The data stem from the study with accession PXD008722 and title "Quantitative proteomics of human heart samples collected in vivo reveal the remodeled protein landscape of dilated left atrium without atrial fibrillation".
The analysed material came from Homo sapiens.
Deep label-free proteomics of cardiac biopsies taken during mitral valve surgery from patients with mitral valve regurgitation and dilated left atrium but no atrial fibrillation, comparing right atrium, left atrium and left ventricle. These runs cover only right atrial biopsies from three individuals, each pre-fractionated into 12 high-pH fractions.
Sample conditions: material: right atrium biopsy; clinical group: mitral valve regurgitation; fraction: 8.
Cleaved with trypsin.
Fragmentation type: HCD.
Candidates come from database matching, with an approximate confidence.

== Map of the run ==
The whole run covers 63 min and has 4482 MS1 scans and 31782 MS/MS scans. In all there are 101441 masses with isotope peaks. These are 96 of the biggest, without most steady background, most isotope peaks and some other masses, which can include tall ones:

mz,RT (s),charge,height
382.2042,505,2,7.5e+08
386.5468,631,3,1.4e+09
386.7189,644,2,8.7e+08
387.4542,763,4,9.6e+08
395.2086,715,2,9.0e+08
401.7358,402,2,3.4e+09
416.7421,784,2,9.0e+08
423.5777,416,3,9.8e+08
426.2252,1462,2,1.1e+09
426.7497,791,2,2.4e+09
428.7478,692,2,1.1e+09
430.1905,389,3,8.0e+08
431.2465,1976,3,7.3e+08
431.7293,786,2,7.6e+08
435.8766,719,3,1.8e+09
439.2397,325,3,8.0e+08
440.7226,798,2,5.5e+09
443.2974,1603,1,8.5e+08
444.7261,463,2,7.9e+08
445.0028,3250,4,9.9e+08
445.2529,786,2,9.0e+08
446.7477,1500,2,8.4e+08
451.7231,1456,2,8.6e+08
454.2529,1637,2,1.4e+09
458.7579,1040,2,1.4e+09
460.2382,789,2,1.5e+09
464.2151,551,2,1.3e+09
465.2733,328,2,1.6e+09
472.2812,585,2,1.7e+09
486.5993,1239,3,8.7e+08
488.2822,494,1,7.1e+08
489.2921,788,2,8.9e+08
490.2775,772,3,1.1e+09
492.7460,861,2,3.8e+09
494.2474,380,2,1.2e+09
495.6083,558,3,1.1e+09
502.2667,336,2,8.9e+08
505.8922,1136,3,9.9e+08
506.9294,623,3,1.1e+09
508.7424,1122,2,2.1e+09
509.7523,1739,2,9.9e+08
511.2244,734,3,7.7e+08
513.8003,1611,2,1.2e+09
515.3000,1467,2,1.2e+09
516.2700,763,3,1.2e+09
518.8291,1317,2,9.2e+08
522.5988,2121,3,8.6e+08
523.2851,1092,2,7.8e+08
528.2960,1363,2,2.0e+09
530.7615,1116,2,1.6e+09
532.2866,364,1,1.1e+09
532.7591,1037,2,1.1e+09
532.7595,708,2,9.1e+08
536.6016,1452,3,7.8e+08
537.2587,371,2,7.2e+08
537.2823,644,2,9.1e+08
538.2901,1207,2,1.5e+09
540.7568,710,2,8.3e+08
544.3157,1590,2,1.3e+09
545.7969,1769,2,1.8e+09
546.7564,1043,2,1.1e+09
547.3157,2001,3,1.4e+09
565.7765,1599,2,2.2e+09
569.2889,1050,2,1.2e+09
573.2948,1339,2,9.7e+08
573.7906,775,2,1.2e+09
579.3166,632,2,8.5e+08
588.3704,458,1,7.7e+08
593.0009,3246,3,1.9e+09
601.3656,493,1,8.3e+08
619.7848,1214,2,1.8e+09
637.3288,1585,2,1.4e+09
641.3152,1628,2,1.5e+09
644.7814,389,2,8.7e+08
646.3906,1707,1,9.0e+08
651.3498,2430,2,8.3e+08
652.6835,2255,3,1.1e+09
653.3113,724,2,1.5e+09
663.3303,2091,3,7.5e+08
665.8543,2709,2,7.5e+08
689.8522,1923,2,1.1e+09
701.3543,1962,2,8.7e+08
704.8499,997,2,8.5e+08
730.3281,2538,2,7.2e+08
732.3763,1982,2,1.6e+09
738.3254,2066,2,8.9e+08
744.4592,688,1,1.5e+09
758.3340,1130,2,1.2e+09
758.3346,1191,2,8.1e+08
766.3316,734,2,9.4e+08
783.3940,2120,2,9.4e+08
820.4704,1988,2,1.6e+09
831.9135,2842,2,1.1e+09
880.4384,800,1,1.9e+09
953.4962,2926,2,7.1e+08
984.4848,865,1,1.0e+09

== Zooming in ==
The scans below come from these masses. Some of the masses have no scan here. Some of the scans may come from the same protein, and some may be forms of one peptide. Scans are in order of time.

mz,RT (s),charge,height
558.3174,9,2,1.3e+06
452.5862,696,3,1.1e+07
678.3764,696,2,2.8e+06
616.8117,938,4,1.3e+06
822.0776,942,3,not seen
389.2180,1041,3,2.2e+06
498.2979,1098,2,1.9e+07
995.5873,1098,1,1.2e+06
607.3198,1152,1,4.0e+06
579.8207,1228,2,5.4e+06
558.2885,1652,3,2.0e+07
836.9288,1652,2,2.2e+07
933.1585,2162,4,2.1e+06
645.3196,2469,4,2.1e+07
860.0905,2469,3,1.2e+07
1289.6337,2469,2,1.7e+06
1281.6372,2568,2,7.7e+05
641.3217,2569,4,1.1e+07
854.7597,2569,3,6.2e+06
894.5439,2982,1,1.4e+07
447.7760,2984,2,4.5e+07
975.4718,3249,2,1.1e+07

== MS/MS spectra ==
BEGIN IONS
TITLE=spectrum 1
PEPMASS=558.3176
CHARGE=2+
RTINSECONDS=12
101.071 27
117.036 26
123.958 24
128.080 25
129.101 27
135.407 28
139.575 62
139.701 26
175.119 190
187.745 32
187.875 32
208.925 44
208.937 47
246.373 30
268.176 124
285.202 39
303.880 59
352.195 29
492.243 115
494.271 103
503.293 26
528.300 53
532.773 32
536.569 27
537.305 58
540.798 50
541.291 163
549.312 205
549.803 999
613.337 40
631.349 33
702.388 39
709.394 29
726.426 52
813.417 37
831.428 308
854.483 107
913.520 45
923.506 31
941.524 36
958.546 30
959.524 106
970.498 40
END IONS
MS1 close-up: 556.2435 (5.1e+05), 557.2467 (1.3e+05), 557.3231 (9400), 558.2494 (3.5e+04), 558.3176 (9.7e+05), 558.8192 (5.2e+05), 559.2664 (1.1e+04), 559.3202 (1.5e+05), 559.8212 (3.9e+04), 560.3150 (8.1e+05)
Likeliest peptide: KREAQLQSR - 99%
Protein: Large ribosomal subunit protein mL55 (MRPL55, Q7Z7F7)
Ions assigned: 101.071 [imm. Q] | 175.119 [y1] | 268.176 [b2-NH3] | 285.202 [b2] | 494.271 [y8++] | 503.293 [y4] | 549.312 [prec-H2O++] | 549.803 [prec-NH3++] | 613.337 [b5] | 631.349 [y5] | 702.388 [y6] | 709.394 [b6-NH3] | 726.426 [b6] | 813.417 [y7-H2O] | 831.428 [y7] | 854.483 [b7] | 913.520 [a8] | 923.506 [b8-H2O] | 941.524 [b8] | 970.498 [y8-NH3]

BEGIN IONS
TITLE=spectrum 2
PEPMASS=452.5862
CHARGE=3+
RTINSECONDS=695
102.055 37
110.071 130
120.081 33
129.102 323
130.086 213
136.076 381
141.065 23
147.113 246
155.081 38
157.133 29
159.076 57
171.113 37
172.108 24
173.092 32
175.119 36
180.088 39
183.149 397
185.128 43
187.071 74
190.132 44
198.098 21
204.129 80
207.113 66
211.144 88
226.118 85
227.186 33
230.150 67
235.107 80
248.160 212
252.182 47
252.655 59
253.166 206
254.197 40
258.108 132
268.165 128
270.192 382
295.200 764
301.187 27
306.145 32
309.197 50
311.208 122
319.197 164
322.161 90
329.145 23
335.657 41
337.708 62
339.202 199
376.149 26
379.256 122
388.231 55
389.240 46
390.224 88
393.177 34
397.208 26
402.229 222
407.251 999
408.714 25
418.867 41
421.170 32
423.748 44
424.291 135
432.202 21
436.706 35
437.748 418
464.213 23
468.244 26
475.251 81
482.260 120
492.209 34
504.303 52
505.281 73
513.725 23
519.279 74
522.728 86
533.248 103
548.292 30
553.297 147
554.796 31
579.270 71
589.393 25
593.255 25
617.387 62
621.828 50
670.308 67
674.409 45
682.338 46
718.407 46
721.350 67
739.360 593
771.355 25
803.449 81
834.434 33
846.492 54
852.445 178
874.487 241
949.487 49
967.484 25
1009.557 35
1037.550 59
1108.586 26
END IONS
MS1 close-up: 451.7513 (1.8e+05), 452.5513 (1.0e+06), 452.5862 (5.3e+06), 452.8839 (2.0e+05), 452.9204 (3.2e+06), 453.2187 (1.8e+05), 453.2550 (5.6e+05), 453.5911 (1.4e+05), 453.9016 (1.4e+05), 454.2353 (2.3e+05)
Likeliest peptide: LRHPLGEAYATK - 99%
Protein: Haloacid dehalogenase-like hydrolase domain-containing protein 3 (HDHD3, Q9BSH5)
Ions assigned: 102.055 [imm. E] | 110.071 [imm. H] | 129.102 [y1-H2O] | 130.086 [y1-NH3] | 136.076 [imm. Y] | 147.113 [y1] | 155.081 [internal-AT-H2O] | 159.076 [internal-GE-CO] | 171.113 [internal-LG] | 173.092 [internal-AT] | 183.149 [internal-PL-CO] | 187.071 [internal-GE] | 204.129 [b3++] | 207.113 [internal-AY-CO] | 211.144 [internal-PL] | 230.150 [y2-H2O] | 235.107 [internal-AY] | 248.160 [y2] | 252.182 [b2-H2O] | 252.655 [b4++] | 253.166 [b2-NH3] | 258.108 [internal-GEA] | 268.165 [internal-PLG] | 270.192 [b2] | 301.187 [y3-H2O] | 306.145 [internal-AYA] | 309.197 [b5++] | 319.197 [y3] | 337.708 [b6++] | 379.256 [a3] | 389.240 [b3-H2O] | 390.224 [b3-NH3] | 397.208 [internal-PLGE] | 402.229 [b7++] | 407.251 [b3] | 421.170 [internal-GEAY] | 437.748 [b8++] | 468.244 [internal-PLGEA] | 475.251 [y9++] | 482.260 [y4] | 504.303 [b4] | 519.279 [b9++] | 553.297 [y5] | 554.796 [b10++] | 589.393 [a5] | 617.387 [b5] | 621.828 [y11++] | 674.409 [b6] | 682.338 [y6] | 721.350 [y7-H2O] | 739.360 [y7] | 803.449 [b7] | 834.434 [y8-H2O] | 846.492 [a8] | 852.445 [y8] | 874.487 [b8] | 1009.557 [a9] | 1037.550 [b9] | 1108.586 [b10]
Looks chimeric with: TPLGDTTHTC(cam)PR [z=3] - 175.119 [y1] | 432.202 [y3] | 533.248 [y4] | 670.308 [y5] | 771.355 [y6]

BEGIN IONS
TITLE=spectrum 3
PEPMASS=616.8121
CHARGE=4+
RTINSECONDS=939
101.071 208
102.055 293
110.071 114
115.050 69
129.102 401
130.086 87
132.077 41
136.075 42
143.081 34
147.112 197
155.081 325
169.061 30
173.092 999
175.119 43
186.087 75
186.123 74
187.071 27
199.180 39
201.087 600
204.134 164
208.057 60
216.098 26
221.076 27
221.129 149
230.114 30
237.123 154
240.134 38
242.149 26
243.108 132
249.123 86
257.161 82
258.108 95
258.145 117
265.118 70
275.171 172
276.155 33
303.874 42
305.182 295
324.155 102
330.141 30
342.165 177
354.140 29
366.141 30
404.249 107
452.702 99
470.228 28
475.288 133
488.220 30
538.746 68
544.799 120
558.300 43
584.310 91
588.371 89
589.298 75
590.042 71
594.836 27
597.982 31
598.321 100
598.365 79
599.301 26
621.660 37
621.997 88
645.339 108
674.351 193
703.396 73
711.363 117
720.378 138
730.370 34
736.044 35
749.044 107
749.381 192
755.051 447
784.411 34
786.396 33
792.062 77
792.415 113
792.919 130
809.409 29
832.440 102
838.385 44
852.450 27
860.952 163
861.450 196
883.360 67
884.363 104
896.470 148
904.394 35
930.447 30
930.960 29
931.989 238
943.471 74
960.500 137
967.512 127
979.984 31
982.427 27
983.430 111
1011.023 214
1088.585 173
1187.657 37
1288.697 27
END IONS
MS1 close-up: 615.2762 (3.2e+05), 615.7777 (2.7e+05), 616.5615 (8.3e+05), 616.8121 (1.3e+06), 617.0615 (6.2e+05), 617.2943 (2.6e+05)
Likeliest peptide: AEGGQSAAAHSAHTVKQEDIAVTGK selected as M+1 - 99%
Protein: Deubiquitinating protein VCPIP1 (VCPIP1, Q96JH7)
Ions assigned: 101.071 [imm. Q] | 102.055 [imm. E] | 110.071 [imm. H] | 115.050 [internal-GG] | 129.102 [y1-H2O] | 130.086 [y1-NH3] | 143.081 [internal-AA] | 147.112 [y1] | 169.061 [internal-EG-H2O] | 173.092 [a2] | 186.087 [internal-GQ] | 186.123 [y2-H2O] | 187.071 [internal-EG] | 201.087 [b2] | 204.134 [y2] | 216.098 [internal-QS] | 230.114 [a3] | 240.134 [internal-VTG-H2O] | 243.108 [internal-GGQ] | 257.161 [internal-KQ] | 258.108 [b3] | 258.145 [internal-VTG] | 305.182 [y3] | 330.141 [internal-GGQS] | 404.249 [y4] | 475.288 [y5] | 544.799 [y10++] | 588.371 [y6] | 597.982 [y17+++] | 598.321 [y17+++ isotope] | 621.660 [y18+++] | 621.997 [y18+++ isotope] | 645.339 [y19+++] | 674.351 [y20+++] | 703.396 [y7] | 736.044 [y22+++] | 755.051 [y23+++] | 792.415 [y15++] | 792.919 [y15++ isotope] | 832.440 [y8] | 860.952 [y16++] | 861.450 [y16++ isotope] | 896.470 [y17++] | 931.989 [y18++] | 943.471 [y9-NH3] | 960.500 [y9] | 967.512 [y19++] | 1011.023 [y20++] | 1088.585 [y10] | 1187.657 [y11] | 1288.697 [y12]

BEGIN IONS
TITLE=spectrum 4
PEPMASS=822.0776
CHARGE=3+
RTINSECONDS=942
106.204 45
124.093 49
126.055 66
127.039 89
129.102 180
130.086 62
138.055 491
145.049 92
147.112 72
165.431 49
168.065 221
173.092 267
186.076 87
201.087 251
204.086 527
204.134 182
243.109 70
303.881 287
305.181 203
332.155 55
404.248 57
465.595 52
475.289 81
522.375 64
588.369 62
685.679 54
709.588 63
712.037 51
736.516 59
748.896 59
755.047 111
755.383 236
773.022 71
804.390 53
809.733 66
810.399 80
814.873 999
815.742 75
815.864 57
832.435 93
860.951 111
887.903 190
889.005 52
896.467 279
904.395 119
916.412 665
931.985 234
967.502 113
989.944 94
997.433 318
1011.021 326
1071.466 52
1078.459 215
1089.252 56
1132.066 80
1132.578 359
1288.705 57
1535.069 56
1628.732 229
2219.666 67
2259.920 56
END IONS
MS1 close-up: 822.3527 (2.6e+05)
Likeliest peptide: AEGGQSAAAHSAHTVKQEDIAVTGK selected as M+1 - 95%
Protein: Deubiquitinating protein VCPIP1 (VCPIP1, Q96JH7)
Ions assigned: 129.102 [y1-H2O] | 130.086 [y1-NH3] | 147.112 [y1] | 173.092 [a2] | 201.087 [b2] | 204.134 [y2] | 243.109 [internal-GGQ] | 305.181 [y3] | 404.248 [y4] | 475.289 [y5] | 588.369 [y6] | 748.896 [y14++] | 755.047 [y23+++] | 755.383 [y23+++ isotope] | 815.742 [prec-H2O+++] | 832.435 [y8] | 860.951 [y16++] | 896.467 [y17++] | 931.985 [y18++] | 967.502 [y19++] | 1011.021 [y20++] | 1132.066 [y23++] | 1288.705 [y12]

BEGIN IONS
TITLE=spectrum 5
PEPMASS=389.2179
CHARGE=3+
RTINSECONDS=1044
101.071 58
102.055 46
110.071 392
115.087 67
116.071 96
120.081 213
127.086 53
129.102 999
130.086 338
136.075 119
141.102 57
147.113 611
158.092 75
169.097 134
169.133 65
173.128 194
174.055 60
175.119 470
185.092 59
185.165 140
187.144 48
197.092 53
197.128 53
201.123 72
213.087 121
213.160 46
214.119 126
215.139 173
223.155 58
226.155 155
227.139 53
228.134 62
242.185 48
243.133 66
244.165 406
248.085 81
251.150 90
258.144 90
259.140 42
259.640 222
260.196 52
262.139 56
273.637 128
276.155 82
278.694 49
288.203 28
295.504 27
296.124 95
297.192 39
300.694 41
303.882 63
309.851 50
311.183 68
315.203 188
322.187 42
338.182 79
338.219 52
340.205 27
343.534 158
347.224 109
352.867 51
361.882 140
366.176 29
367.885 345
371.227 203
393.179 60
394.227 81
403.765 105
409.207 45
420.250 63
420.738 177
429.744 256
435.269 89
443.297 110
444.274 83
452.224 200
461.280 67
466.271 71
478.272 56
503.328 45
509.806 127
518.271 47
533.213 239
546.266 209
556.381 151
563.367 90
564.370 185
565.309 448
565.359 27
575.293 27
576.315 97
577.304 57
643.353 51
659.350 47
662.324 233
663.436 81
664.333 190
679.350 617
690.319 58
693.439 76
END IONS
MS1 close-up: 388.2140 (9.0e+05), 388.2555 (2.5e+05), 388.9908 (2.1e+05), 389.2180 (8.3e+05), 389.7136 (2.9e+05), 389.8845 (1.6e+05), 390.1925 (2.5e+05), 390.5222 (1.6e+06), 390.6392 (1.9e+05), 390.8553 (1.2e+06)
Likeliest peptide: M(ox)PDLHLKAPK - 99%
Protein: Neuroblast differentiation-associated protein AHNAK (AHNAK, Q09666)
Ions assigned: 110.071 [imm. H] | 129.102 [y1-H2O] | 130.086 [y1-NH3] | 147.113 [y1] | 226.155 [y2-H2O] | 227.139 [y2-NH3] | 244.165 [y2] | 278.694 [y5++] | 296.124 [b3-CH4SO] | 297.192 [y3-H2O] | 315.203 [y3] | 340.205 [y9+++] | 347.224 [y6++] | 366.176 [internal-DLH] | 367.885 [prec-CH4SO+++] | 403.765 [y7++] | 409.207 [b4-CH4SO] | 443.297 [y4] | 461.280 [y8++] | 509.806 [y9++] | 546.266 [b5-CH4SO] | 556.381 [y5] | 576.315 [internal-PDLHL] | 659.350 [b6-CH4SO] | 693.439 [y6]

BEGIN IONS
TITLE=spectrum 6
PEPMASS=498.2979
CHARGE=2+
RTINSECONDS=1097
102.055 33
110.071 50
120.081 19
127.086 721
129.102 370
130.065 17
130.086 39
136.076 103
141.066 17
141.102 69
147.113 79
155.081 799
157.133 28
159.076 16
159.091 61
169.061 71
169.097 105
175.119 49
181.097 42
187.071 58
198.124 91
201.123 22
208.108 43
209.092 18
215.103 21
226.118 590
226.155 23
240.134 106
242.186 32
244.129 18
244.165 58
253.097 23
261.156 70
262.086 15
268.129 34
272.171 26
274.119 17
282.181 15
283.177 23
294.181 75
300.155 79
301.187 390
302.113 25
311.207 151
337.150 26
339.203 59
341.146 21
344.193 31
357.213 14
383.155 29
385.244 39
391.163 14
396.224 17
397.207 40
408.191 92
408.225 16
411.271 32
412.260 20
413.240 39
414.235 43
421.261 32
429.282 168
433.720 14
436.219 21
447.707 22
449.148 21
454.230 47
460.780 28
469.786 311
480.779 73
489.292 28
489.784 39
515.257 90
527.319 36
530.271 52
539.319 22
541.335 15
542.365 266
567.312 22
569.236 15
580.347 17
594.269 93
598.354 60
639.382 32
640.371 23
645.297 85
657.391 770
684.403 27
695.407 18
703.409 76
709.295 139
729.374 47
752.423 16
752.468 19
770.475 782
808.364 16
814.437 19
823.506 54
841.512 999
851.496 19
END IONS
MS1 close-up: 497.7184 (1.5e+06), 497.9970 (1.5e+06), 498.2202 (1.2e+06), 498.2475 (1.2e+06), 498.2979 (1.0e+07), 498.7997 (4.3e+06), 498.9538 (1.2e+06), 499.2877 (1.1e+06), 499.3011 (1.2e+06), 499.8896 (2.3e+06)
Likeliest peptide: GPALDIKGPK - 99%
Protein: Neuroblast differentiation-associated protein AHNAK (AHNAK, Q09666)
Ions assigned: 127.086 [a2] | 129.102 [y1-H2O] | 130.086 [y1-NH3] | 141.102 [internal-PA-CO] | 147.113 [y1] | 155.081 [b2] | 169.097 [internal-PA] | 198.124 [a3] | 208.108 [b3-H2O] | 226.118 [b3] | 226.155 [y2-H2O] | 242.186 [internal-IK] | 244.165 [y2] | 282.181 [internal-PAL] | 283.177 [y3-H2O] | 300.155 [internal-ALD] | 301.187 [y3] | 311.207 [a4] | 339.203 [b4] | 357.213 [internal-DIK] | 397.207 [internal-PALD] | 411.271 [y4-H2O] | 412.260 [y4-NH3] | 413.240 [internal-ALDI] | 414.235 [internal-DIKG] | 421.261 [y8++] | 429.282 [y4] | 436.219 [b5-H2O] | 454.230 [b5] | 460.780 [y9-H2O++] | 469.786 [y9++] | 489.292 [prec-H2O++] | 489.784 [prec-NH3++] | 539.319 [a6] | 542.365 [y5] | 567.312 [b6] | 639.382 [y6-H2O] | 640.371 [y6-NH3] | 657.391 [y6] | 695.407 [b7] | 752.423 [b8] | 752.468 [y7-H2O] | 770.475 [y7] | 823.506 [y8-H2O] | 841.512 [y8]
Looks chimeric with: EGVDWM(ox)NK [z=2] - 187.071 [b2] | 261.156 [y2] | 408.191 [y3] | 594.269 [y4] | 709.295 [y5] | 808.364 [y6]

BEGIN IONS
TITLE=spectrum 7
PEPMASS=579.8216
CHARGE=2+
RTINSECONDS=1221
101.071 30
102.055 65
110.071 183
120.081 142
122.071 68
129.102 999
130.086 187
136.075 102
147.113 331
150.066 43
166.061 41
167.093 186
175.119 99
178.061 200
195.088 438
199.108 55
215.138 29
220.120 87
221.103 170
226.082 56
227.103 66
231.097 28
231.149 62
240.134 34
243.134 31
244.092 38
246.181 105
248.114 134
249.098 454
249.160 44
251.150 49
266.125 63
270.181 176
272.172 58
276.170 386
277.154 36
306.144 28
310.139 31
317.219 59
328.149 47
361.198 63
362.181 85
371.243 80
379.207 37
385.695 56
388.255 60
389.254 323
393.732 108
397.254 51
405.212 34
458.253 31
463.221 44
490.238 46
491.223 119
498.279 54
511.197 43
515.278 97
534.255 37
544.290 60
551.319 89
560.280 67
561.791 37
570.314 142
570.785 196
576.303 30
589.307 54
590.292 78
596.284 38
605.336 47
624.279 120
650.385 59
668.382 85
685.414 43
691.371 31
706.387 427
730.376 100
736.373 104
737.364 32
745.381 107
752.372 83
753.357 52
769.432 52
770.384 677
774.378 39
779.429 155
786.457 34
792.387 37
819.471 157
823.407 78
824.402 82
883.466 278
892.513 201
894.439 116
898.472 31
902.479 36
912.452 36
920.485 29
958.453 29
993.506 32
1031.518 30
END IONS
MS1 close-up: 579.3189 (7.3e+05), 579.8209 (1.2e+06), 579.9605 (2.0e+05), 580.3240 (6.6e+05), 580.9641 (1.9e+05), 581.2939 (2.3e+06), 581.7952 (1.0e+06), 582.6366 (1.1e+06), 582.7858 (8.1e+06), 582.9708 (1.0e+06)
Likeliest peptide: QHLEVYAAVK selected as M+1 - 90%
Ions assigned: 101.071 [a1] | 102.055 [imm. E] | 110.071 [imm. H] | 129.102 [y1-H2O] | 130.086 [y1-NH3] | 136.075 [imm. Y] | 147.113 [y1] | 246.181 [y2] | 248.114 [b2-H2O] | 249.098 [b2-NH3] | 266.125 [b2] | 306.144 [internal-YAA] | 317.219 [y3] | 361.198 [b3-H2O] | 362.181 [b3-NH3] | 379.207 [b3] | 385.695 [b6++] | 388.255 [y4] | 405.212 [internal-VYAA] | 463.221 [internal-EVYA] | 490.238 [b4-H2O] | 491.223 [b4-NH3] | 551.319 [y5] | 570.314 [prec-H2O++] | 589.307 [b5-H2O] | 590.292 [b5-NH3] | 650.385 [y6] | 752.372 [b6-H2O] | 753.357 [b6-NH3] | 770.384 [b6] | 779.429 [y7] | 823.407 [b7-H2O] | 892.513 [y8] | 894.439 [b8-H2O] | 912.452 [b8] | 993.506 [b9-H2O]
Looks chimeric with: FKIPEM(ox)HLK [z=2] - 276.170 [b2] | 389.254 [b3] | 397.254 [y3] | 544.290 [y4] | 883.466 [y7]

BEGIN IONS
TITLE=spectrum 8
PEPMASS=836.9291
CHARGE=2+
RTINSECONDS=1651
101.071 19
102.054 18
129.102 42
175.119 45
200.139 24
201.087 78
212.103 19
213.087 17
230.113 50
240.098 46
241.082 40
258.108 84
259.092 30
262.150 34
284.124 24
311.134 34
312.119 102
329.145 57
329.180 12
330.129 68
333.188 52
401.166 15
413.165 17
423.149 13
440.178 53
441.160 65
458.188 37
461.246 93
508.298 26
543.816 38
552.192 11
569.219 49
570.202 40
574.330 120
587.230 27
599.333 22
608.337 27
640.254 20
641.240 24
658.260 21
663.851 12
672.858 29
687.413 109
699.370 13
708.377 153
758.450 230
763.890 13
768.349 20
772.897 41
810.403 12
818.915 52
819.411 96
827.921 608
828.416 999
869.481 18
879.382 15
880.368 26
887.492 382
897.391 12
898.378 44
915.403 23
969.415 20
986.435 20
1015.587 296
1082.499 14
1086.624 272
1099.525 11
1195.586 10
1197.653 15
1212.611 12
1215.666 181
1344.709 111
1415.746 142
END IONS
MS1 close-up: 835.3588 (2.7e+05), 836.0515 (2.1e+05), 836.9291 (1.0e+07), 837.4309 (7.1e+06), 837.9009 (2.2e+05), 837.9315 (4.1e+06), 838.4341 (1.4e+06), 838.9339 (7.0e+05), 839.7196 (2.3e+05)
Likeliest peptide: QEAEEAKEALLQASR - 99%
Protein: Moesin (MSN, P26038)
Ions assigned: 101.071 [a1] | 102.054 [imm. E] | 175.119 [y1] | 200.139 [internal-AK] | 201.087 [internal-EA] | 230.113 [a2] | 240.098 [b2-H2O] | 241.082 [b2-NH3] | 258.108 [b2] | 259.092 [internal-EE] | 262.150 [y2] | 311.134 [b3-H2O] | 312.119 [b3-NH3] | 329.145 [b3] | 329.180 [internal-EAK] | 330.129 [internal-EAE] | 333.188 [y3] | 401.166 [internal-AEEA] | 440.178 [b4-H2O] | 441.160 [b4-NH3] | 458.188 [b4] | 461.246 [y4] | 508.298 [y9++] | 543.816 [y10++] | 569.219 [b5-H2O] | 570.202 [b5-NH3] | 574.330 [y5] | 587.230 [b5] | 599.333 [y11-H2O++] | 608.337 [y11++] | 640.254 [b6-H2O] | 641.240 [b6-NH3] | 663.851 [y12-H2O++] | 672.858 [y12++] | 687.413 [y6] | 699.370 [y13-H2O++] | 708.377 [y13++] | 758.450 [y7] | 763.890 [y14-H2O++] | 768.349 [b7-H2O] | 772.897 [y14++] | 827.921 [prec-H2O++] | 828.416 [prec-NH3++] | 869.481 [y8-H2O] | 887.492 [y8] | 897.391 [b8-H2O] | 898.378 [b8-NH3] | 915.403 [b8] | 969.415 [b9-NH3] | 986.435 [b9] | 1015.587 [y9] | 1082.499 [b10-NH3] | 1086.624 [y10] | 1099.525 [b10] | 1195.586 [b11-NH3] | 1197.653 [y11-H2O] | 1212.611 [b11] | 1215.666 [y11] | 1344.709 [y12] | 1415.746 [y13]

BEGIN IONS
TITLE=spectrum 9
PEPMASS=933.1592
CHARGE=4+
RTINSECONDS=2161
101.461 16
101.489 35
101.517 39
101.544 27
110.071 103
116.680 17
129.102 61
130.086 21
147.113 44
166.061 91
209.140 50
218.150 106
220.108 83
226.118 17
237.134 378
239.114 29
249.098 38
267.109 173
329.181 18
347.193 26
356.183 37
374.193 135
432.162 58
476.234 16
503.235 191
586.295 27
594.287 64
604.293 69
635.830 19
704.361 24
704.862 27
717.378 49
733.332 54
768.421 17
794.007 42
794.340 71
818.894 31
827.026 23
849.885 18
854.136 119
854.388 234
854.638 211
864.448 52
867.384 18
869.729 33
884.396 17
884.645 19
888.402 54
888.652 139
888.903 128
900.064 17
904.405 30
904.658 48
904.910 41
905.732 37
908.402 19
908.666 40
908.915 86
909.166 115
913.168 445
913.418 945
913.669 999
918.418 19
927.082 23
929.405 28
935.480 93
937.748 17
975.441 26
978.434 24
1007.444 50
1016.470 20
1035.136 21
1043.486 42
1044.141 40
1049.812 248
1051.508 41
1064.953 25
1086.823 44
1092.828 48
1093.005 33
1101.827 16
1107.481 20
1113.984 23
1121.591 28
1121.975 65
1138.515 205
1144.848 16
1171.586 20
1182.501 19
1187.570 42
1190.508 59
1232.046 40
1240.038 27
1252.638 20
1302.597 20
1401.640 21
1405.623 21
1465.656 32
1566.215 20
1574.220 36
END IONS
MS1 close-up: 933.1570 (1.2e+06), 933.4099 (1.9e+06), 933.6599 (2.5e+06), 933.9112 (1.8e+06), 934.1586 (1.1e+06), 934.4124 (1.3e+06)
Likeliest peptide: unidentified

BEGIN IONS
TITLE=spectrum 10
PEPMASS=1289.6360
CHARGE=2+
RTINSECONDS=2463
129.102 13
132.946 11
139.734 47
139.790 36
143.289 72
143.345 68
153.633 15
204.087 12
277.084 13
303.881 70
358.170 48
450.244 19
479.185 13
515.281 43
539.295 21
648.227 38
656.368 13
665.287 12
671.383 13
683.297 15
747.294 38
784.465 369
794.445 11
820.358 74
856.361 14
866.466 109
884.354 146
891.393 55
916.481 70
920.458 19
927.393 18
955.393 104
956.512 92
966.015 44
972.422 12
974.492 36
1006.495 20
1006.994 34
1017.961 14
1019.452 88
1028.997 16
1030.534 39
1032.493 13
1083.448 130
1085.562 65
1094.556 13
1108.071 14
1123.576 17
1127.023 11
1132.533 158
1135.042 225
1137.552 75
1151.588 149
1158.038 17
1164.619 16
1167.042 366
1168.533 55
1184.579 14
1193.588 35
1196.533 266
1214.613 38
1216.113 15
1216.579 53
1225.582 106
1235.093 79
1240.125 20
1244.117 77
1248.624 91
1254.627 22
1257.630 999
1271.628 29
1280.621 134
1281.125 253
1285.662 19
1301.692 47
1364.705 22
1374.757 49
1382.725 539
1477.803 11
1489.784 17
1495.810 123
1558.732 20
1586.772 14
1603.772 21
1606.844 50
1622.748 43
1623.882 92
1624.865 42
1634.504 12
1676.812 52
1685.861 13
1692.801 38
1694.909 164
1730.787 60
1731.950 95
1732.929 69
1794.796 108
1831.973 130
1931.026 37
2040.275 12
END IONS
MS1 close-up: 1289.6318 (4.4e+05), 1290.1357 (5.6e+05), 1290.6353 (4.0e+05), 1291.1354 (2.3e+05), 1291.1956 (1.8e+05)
Likeliest peptide: M(ox)EGGGAEVHAQLPSLEGDLRGPDVK - 99%
Protein: Neuroblast differentiation-associated protein AHNAK (AHNAK, Q09666)
Ions assigned: 129.102 [y1-H2O] | 277.084 [b2] | 450.244 [internal-HAQL] | 515.281 [y5] | 648.227 [b7] | 671.383 [y6] | 683.297 [b8-CH4SO] | 747.294 [b8] | 784.465 [y7] | 820.358 [b9-CH4SO] | 856.361 [a9] | 884.354 [b9] | 891.393 [b10-CH4SO] | 916.481 [y17++] | 927.393 [a10] | 955.393 [b10] | 956.512 [y9] | 966.015 [y18++] | 1019.452 [b11-CH4SO] | 1030.534 [y19++] | 1032.493 [b20++] | 1083.448 [b11] | 1085.562 [y10] | 1094.556 [y21++] | 1132.533 [b12-CH4SO] | 1151.588 [y23++] | 1158.038 [b23-H2O++] | 1167.042 [b23++] | 1168.533 [a12] | 1196.533 [b12] | 1216.113 [y24++] | 1216.579 [b24++] | 1257.630 [prec-CH4SO++] | 1280.621 [prec-H2O++] | 1281.125 [prec-NH3++] | 1285.662 [y12] | 1364.705 [y13-H2O] | 1382.725 [y13] | 1477.803 [y14-H2O] | 1495.810 [y14] | 1606.844 [y15-NH3] | 1622.748 [b16] | 1623.882 [y15] | 1694.909 [y16] | 1730.787 [b18-CH4SO] | 1794.796 [b18] | 1831.973 [y17] | 1931.026 [y18]

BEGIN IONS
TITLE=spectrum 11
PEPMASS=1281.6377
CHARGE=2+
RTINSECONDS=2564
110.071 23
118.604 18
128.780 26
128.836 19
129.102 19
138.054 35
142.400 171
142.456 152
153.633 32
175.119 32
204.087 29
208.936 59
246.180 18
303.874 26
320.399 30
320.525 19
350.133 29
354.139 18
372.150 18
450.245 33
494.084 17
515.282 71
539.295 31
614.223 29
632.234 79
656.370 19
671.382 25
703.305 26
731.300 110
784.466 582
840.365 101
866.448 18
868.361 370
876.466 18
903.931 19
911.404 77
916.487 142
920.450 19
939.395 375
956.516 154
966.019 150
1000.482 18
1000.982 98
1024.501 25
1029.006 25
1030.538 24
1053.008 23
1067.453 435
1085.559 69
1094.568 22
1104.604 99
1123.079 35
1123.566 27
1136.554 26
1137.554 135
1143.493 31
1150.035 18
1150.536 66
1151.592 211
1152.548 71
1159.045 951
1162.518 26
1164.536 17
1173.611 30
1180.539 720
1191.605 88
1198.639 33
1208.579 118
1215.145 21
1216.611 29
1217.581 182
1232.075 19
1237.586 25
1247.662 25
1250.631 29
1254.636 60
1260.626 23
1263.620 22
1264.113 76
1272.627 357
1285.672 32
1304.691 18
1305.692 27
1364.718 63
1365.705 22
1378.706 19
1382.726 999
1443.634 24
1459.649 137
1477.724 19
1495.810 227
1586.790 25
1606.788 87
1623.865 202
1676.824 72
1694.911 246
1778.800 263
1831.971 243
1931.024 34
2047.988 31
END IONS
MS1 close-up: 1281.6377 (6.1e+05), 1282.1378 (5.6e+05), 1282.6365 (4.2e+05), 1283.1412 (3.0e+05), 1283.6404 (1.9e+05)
Against scan 10, this peptide measures about 16.00 Da lighter. The peaks in common include that scan's y16, y17, y17++, y18, y18++, y19++, y21++ and y23++. Shifted by that mass: that scan's b7 to 632.234, b8 to 731.300, b9 to 868.361, b10 to 939.395, b11 to 1067.453.
Likeliest peptide: MEGGGAEVHAQLPSLEGDLRGPDVK - 99%
Protein: Neuroblast differentiation-associated protein AHNAK (AHNAK, Q09666)
Ions assigned: 110.071 [imm. H] | 129.102 [y1-H2O] | 246.180 [y2] | 450.245 [internal-HAQL] | 515.282 [y5] | 614.223 [b7-H2O] | 632.234 [b7] | 671.382 [y6] | 703.305 [a8] | 731.300 [b8] | 784.466 [y7] | 840.365 [a9] | 868.361 [b9] | 911.404 [a10] | 916.487 [y17++] | 939.395 [b10] | 956.516 [y9] | 966.019 [y18++] | 1024.501 [b20++] | 1030.538 [y19++] | 1053.008 [b21++] | 1067.453 [b11] | 1085.559 [y10] | 1094.568 [y21++] | 1123.079 [y22++] | 1150.035 [b23-H2O++] | 1150.536 [b23-NH3++] | 1151.592 [y23++] | 1152.548 [a12] | 1159.045 [b23++] | 1180.539 [b12] | 1198.639 [y11] | 1208.579 [b24++] | 1272.627 [prec-H2O++] | 1285.672 [y12] | 1364.718 [y13-H2O] | 1365.705 [y13-NH3] | 1382.726 [y13] | 1495.810 [y14] | 1623.865 [y15] | 1694.911 [y16] | 1778.800 [b18] | 1831.971 [y17] | 1931.024 [y18] | 2047.988 [b20]

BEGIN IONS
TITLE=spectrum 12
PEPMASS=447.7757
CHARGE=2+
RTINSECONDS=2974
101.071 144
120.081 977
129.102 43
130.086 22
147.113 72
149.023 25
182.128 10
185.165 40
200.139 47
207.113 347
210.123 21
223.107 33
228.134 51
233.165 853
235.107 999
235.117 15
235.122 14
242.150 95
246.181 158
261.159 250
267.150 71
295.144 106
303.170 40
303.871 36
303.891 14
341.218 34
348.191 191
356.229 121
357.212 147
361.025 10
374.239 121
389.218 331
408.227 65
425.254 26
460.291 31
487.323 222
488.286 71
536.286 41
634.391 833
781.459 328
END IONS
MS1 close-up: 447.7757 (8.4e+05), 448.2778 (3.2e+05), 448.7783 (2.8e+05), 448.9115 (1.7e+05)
Likeliest peptide: LFFLQVK - 95%
Protein: Moesin (MSN, P26038) (or a close relative)
Ions assigned: 101.071 [imm. Q] | 120.081 [imm. F] | 129.102 [y1-H2O] | 130.086 [y1-NH3] | 147.113 [y1] | 200.139 [internal-QV-CO] | 228.134 [internal-QV] | 233.165 [a2] | 242.150 [internal-LQ] | 246.181 [y2] | 261.159 [b2] | 267.150 [internal-FF-CO] | 295.144 [internal-FF] | 341.218 [internal-LQV] | 356.229 [y3-H2O] | 357.212 [y3-NH3] | 374.239 [y3] | 389.218 [internal-FLQ] | 408.227 [b3] | 487.323 [y4] | 488.286 [internal-FLQV] | 536.286 [internal-FFLQ] | 634.391 [y5] | 781.459 [y6]

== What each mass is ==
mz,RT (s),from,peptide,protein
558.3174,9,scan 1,KREAQLQSR,MRPL55
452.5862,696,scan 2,LRHPLGEAYATK,HDHD3
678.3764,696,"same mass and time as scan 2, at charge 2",LRHPLGEAYATK,HDHD3
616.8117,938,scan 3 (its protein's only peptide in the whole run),AEGGQSAAAHSAHTVKQEDIAVTGK selected as M+1,VCPIP1 (rests on one peptide)
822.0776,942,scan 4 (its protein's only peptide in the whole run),AEGGQSAAAHSAHTVKQEDIAVTGK selected as M+1,VCPIP1 (rests on one peptide)
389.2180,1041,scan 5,M(ox)PDLHLKAPK,AHNAK
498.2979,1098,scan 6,GPALDIKGPK,AHNAK
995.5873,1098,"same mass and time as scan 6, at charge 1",GPALDIKGPK,AHNAK
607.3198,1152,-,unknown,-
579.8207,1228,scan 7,QHLEVYAAVK selected as M+1,-
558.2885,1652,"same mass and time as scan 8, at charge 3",QEAEEAKEALLQASR,MSN
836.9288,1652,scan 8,QEAEEAKEALLQASR,MSN
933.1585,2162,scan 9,unknown,-
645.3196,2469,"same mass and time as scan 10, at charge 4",M(ox)EGGGAEVHAQLPSLEGDLRGPDVK,AHNAK
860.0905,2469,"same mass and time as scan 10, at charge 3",M(ox)EGGGAEVHAQLPSLEGDLRGPDVK,AHNAK
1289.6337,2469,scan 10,M(ox)EGGGAEVHAQLPSLEGDLRGPDVK,AHNAK
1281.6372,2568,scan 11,MEGGGAEVHAQLPSLEGDLRGPDVK,AHNAK
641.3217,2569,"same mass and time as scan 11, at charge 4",MEGGGAEVHAQLPSLEGDLRGPDVK,AHNAK
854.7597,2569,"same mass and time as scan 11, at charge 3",MEGGGAEVHAQLPSLEGDLRGPDVK,AHNAK
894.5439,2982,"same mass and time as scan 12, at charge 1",LFFLQVK,MSN (or a close relative)
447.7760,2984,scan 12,LFFLQVK,MSN (or a close relative)
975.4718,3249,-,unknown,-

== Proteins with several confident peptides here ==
- Scans 5, 6, 10 and 11: 3 peptides of Neuroblast differentiation-associated protein AHNAK (AHNAK, Q09666). These scans cover residues 3250-3259, 4119-4128 and 5248-5272 of its 5890 residues.
- Scans 8 and 12: 2 peptides of Moesin (MSN, P26038). These scans cover residues 101-107 and 394-408 of its 577 residues. 1 of the peptides could also come from a close relative.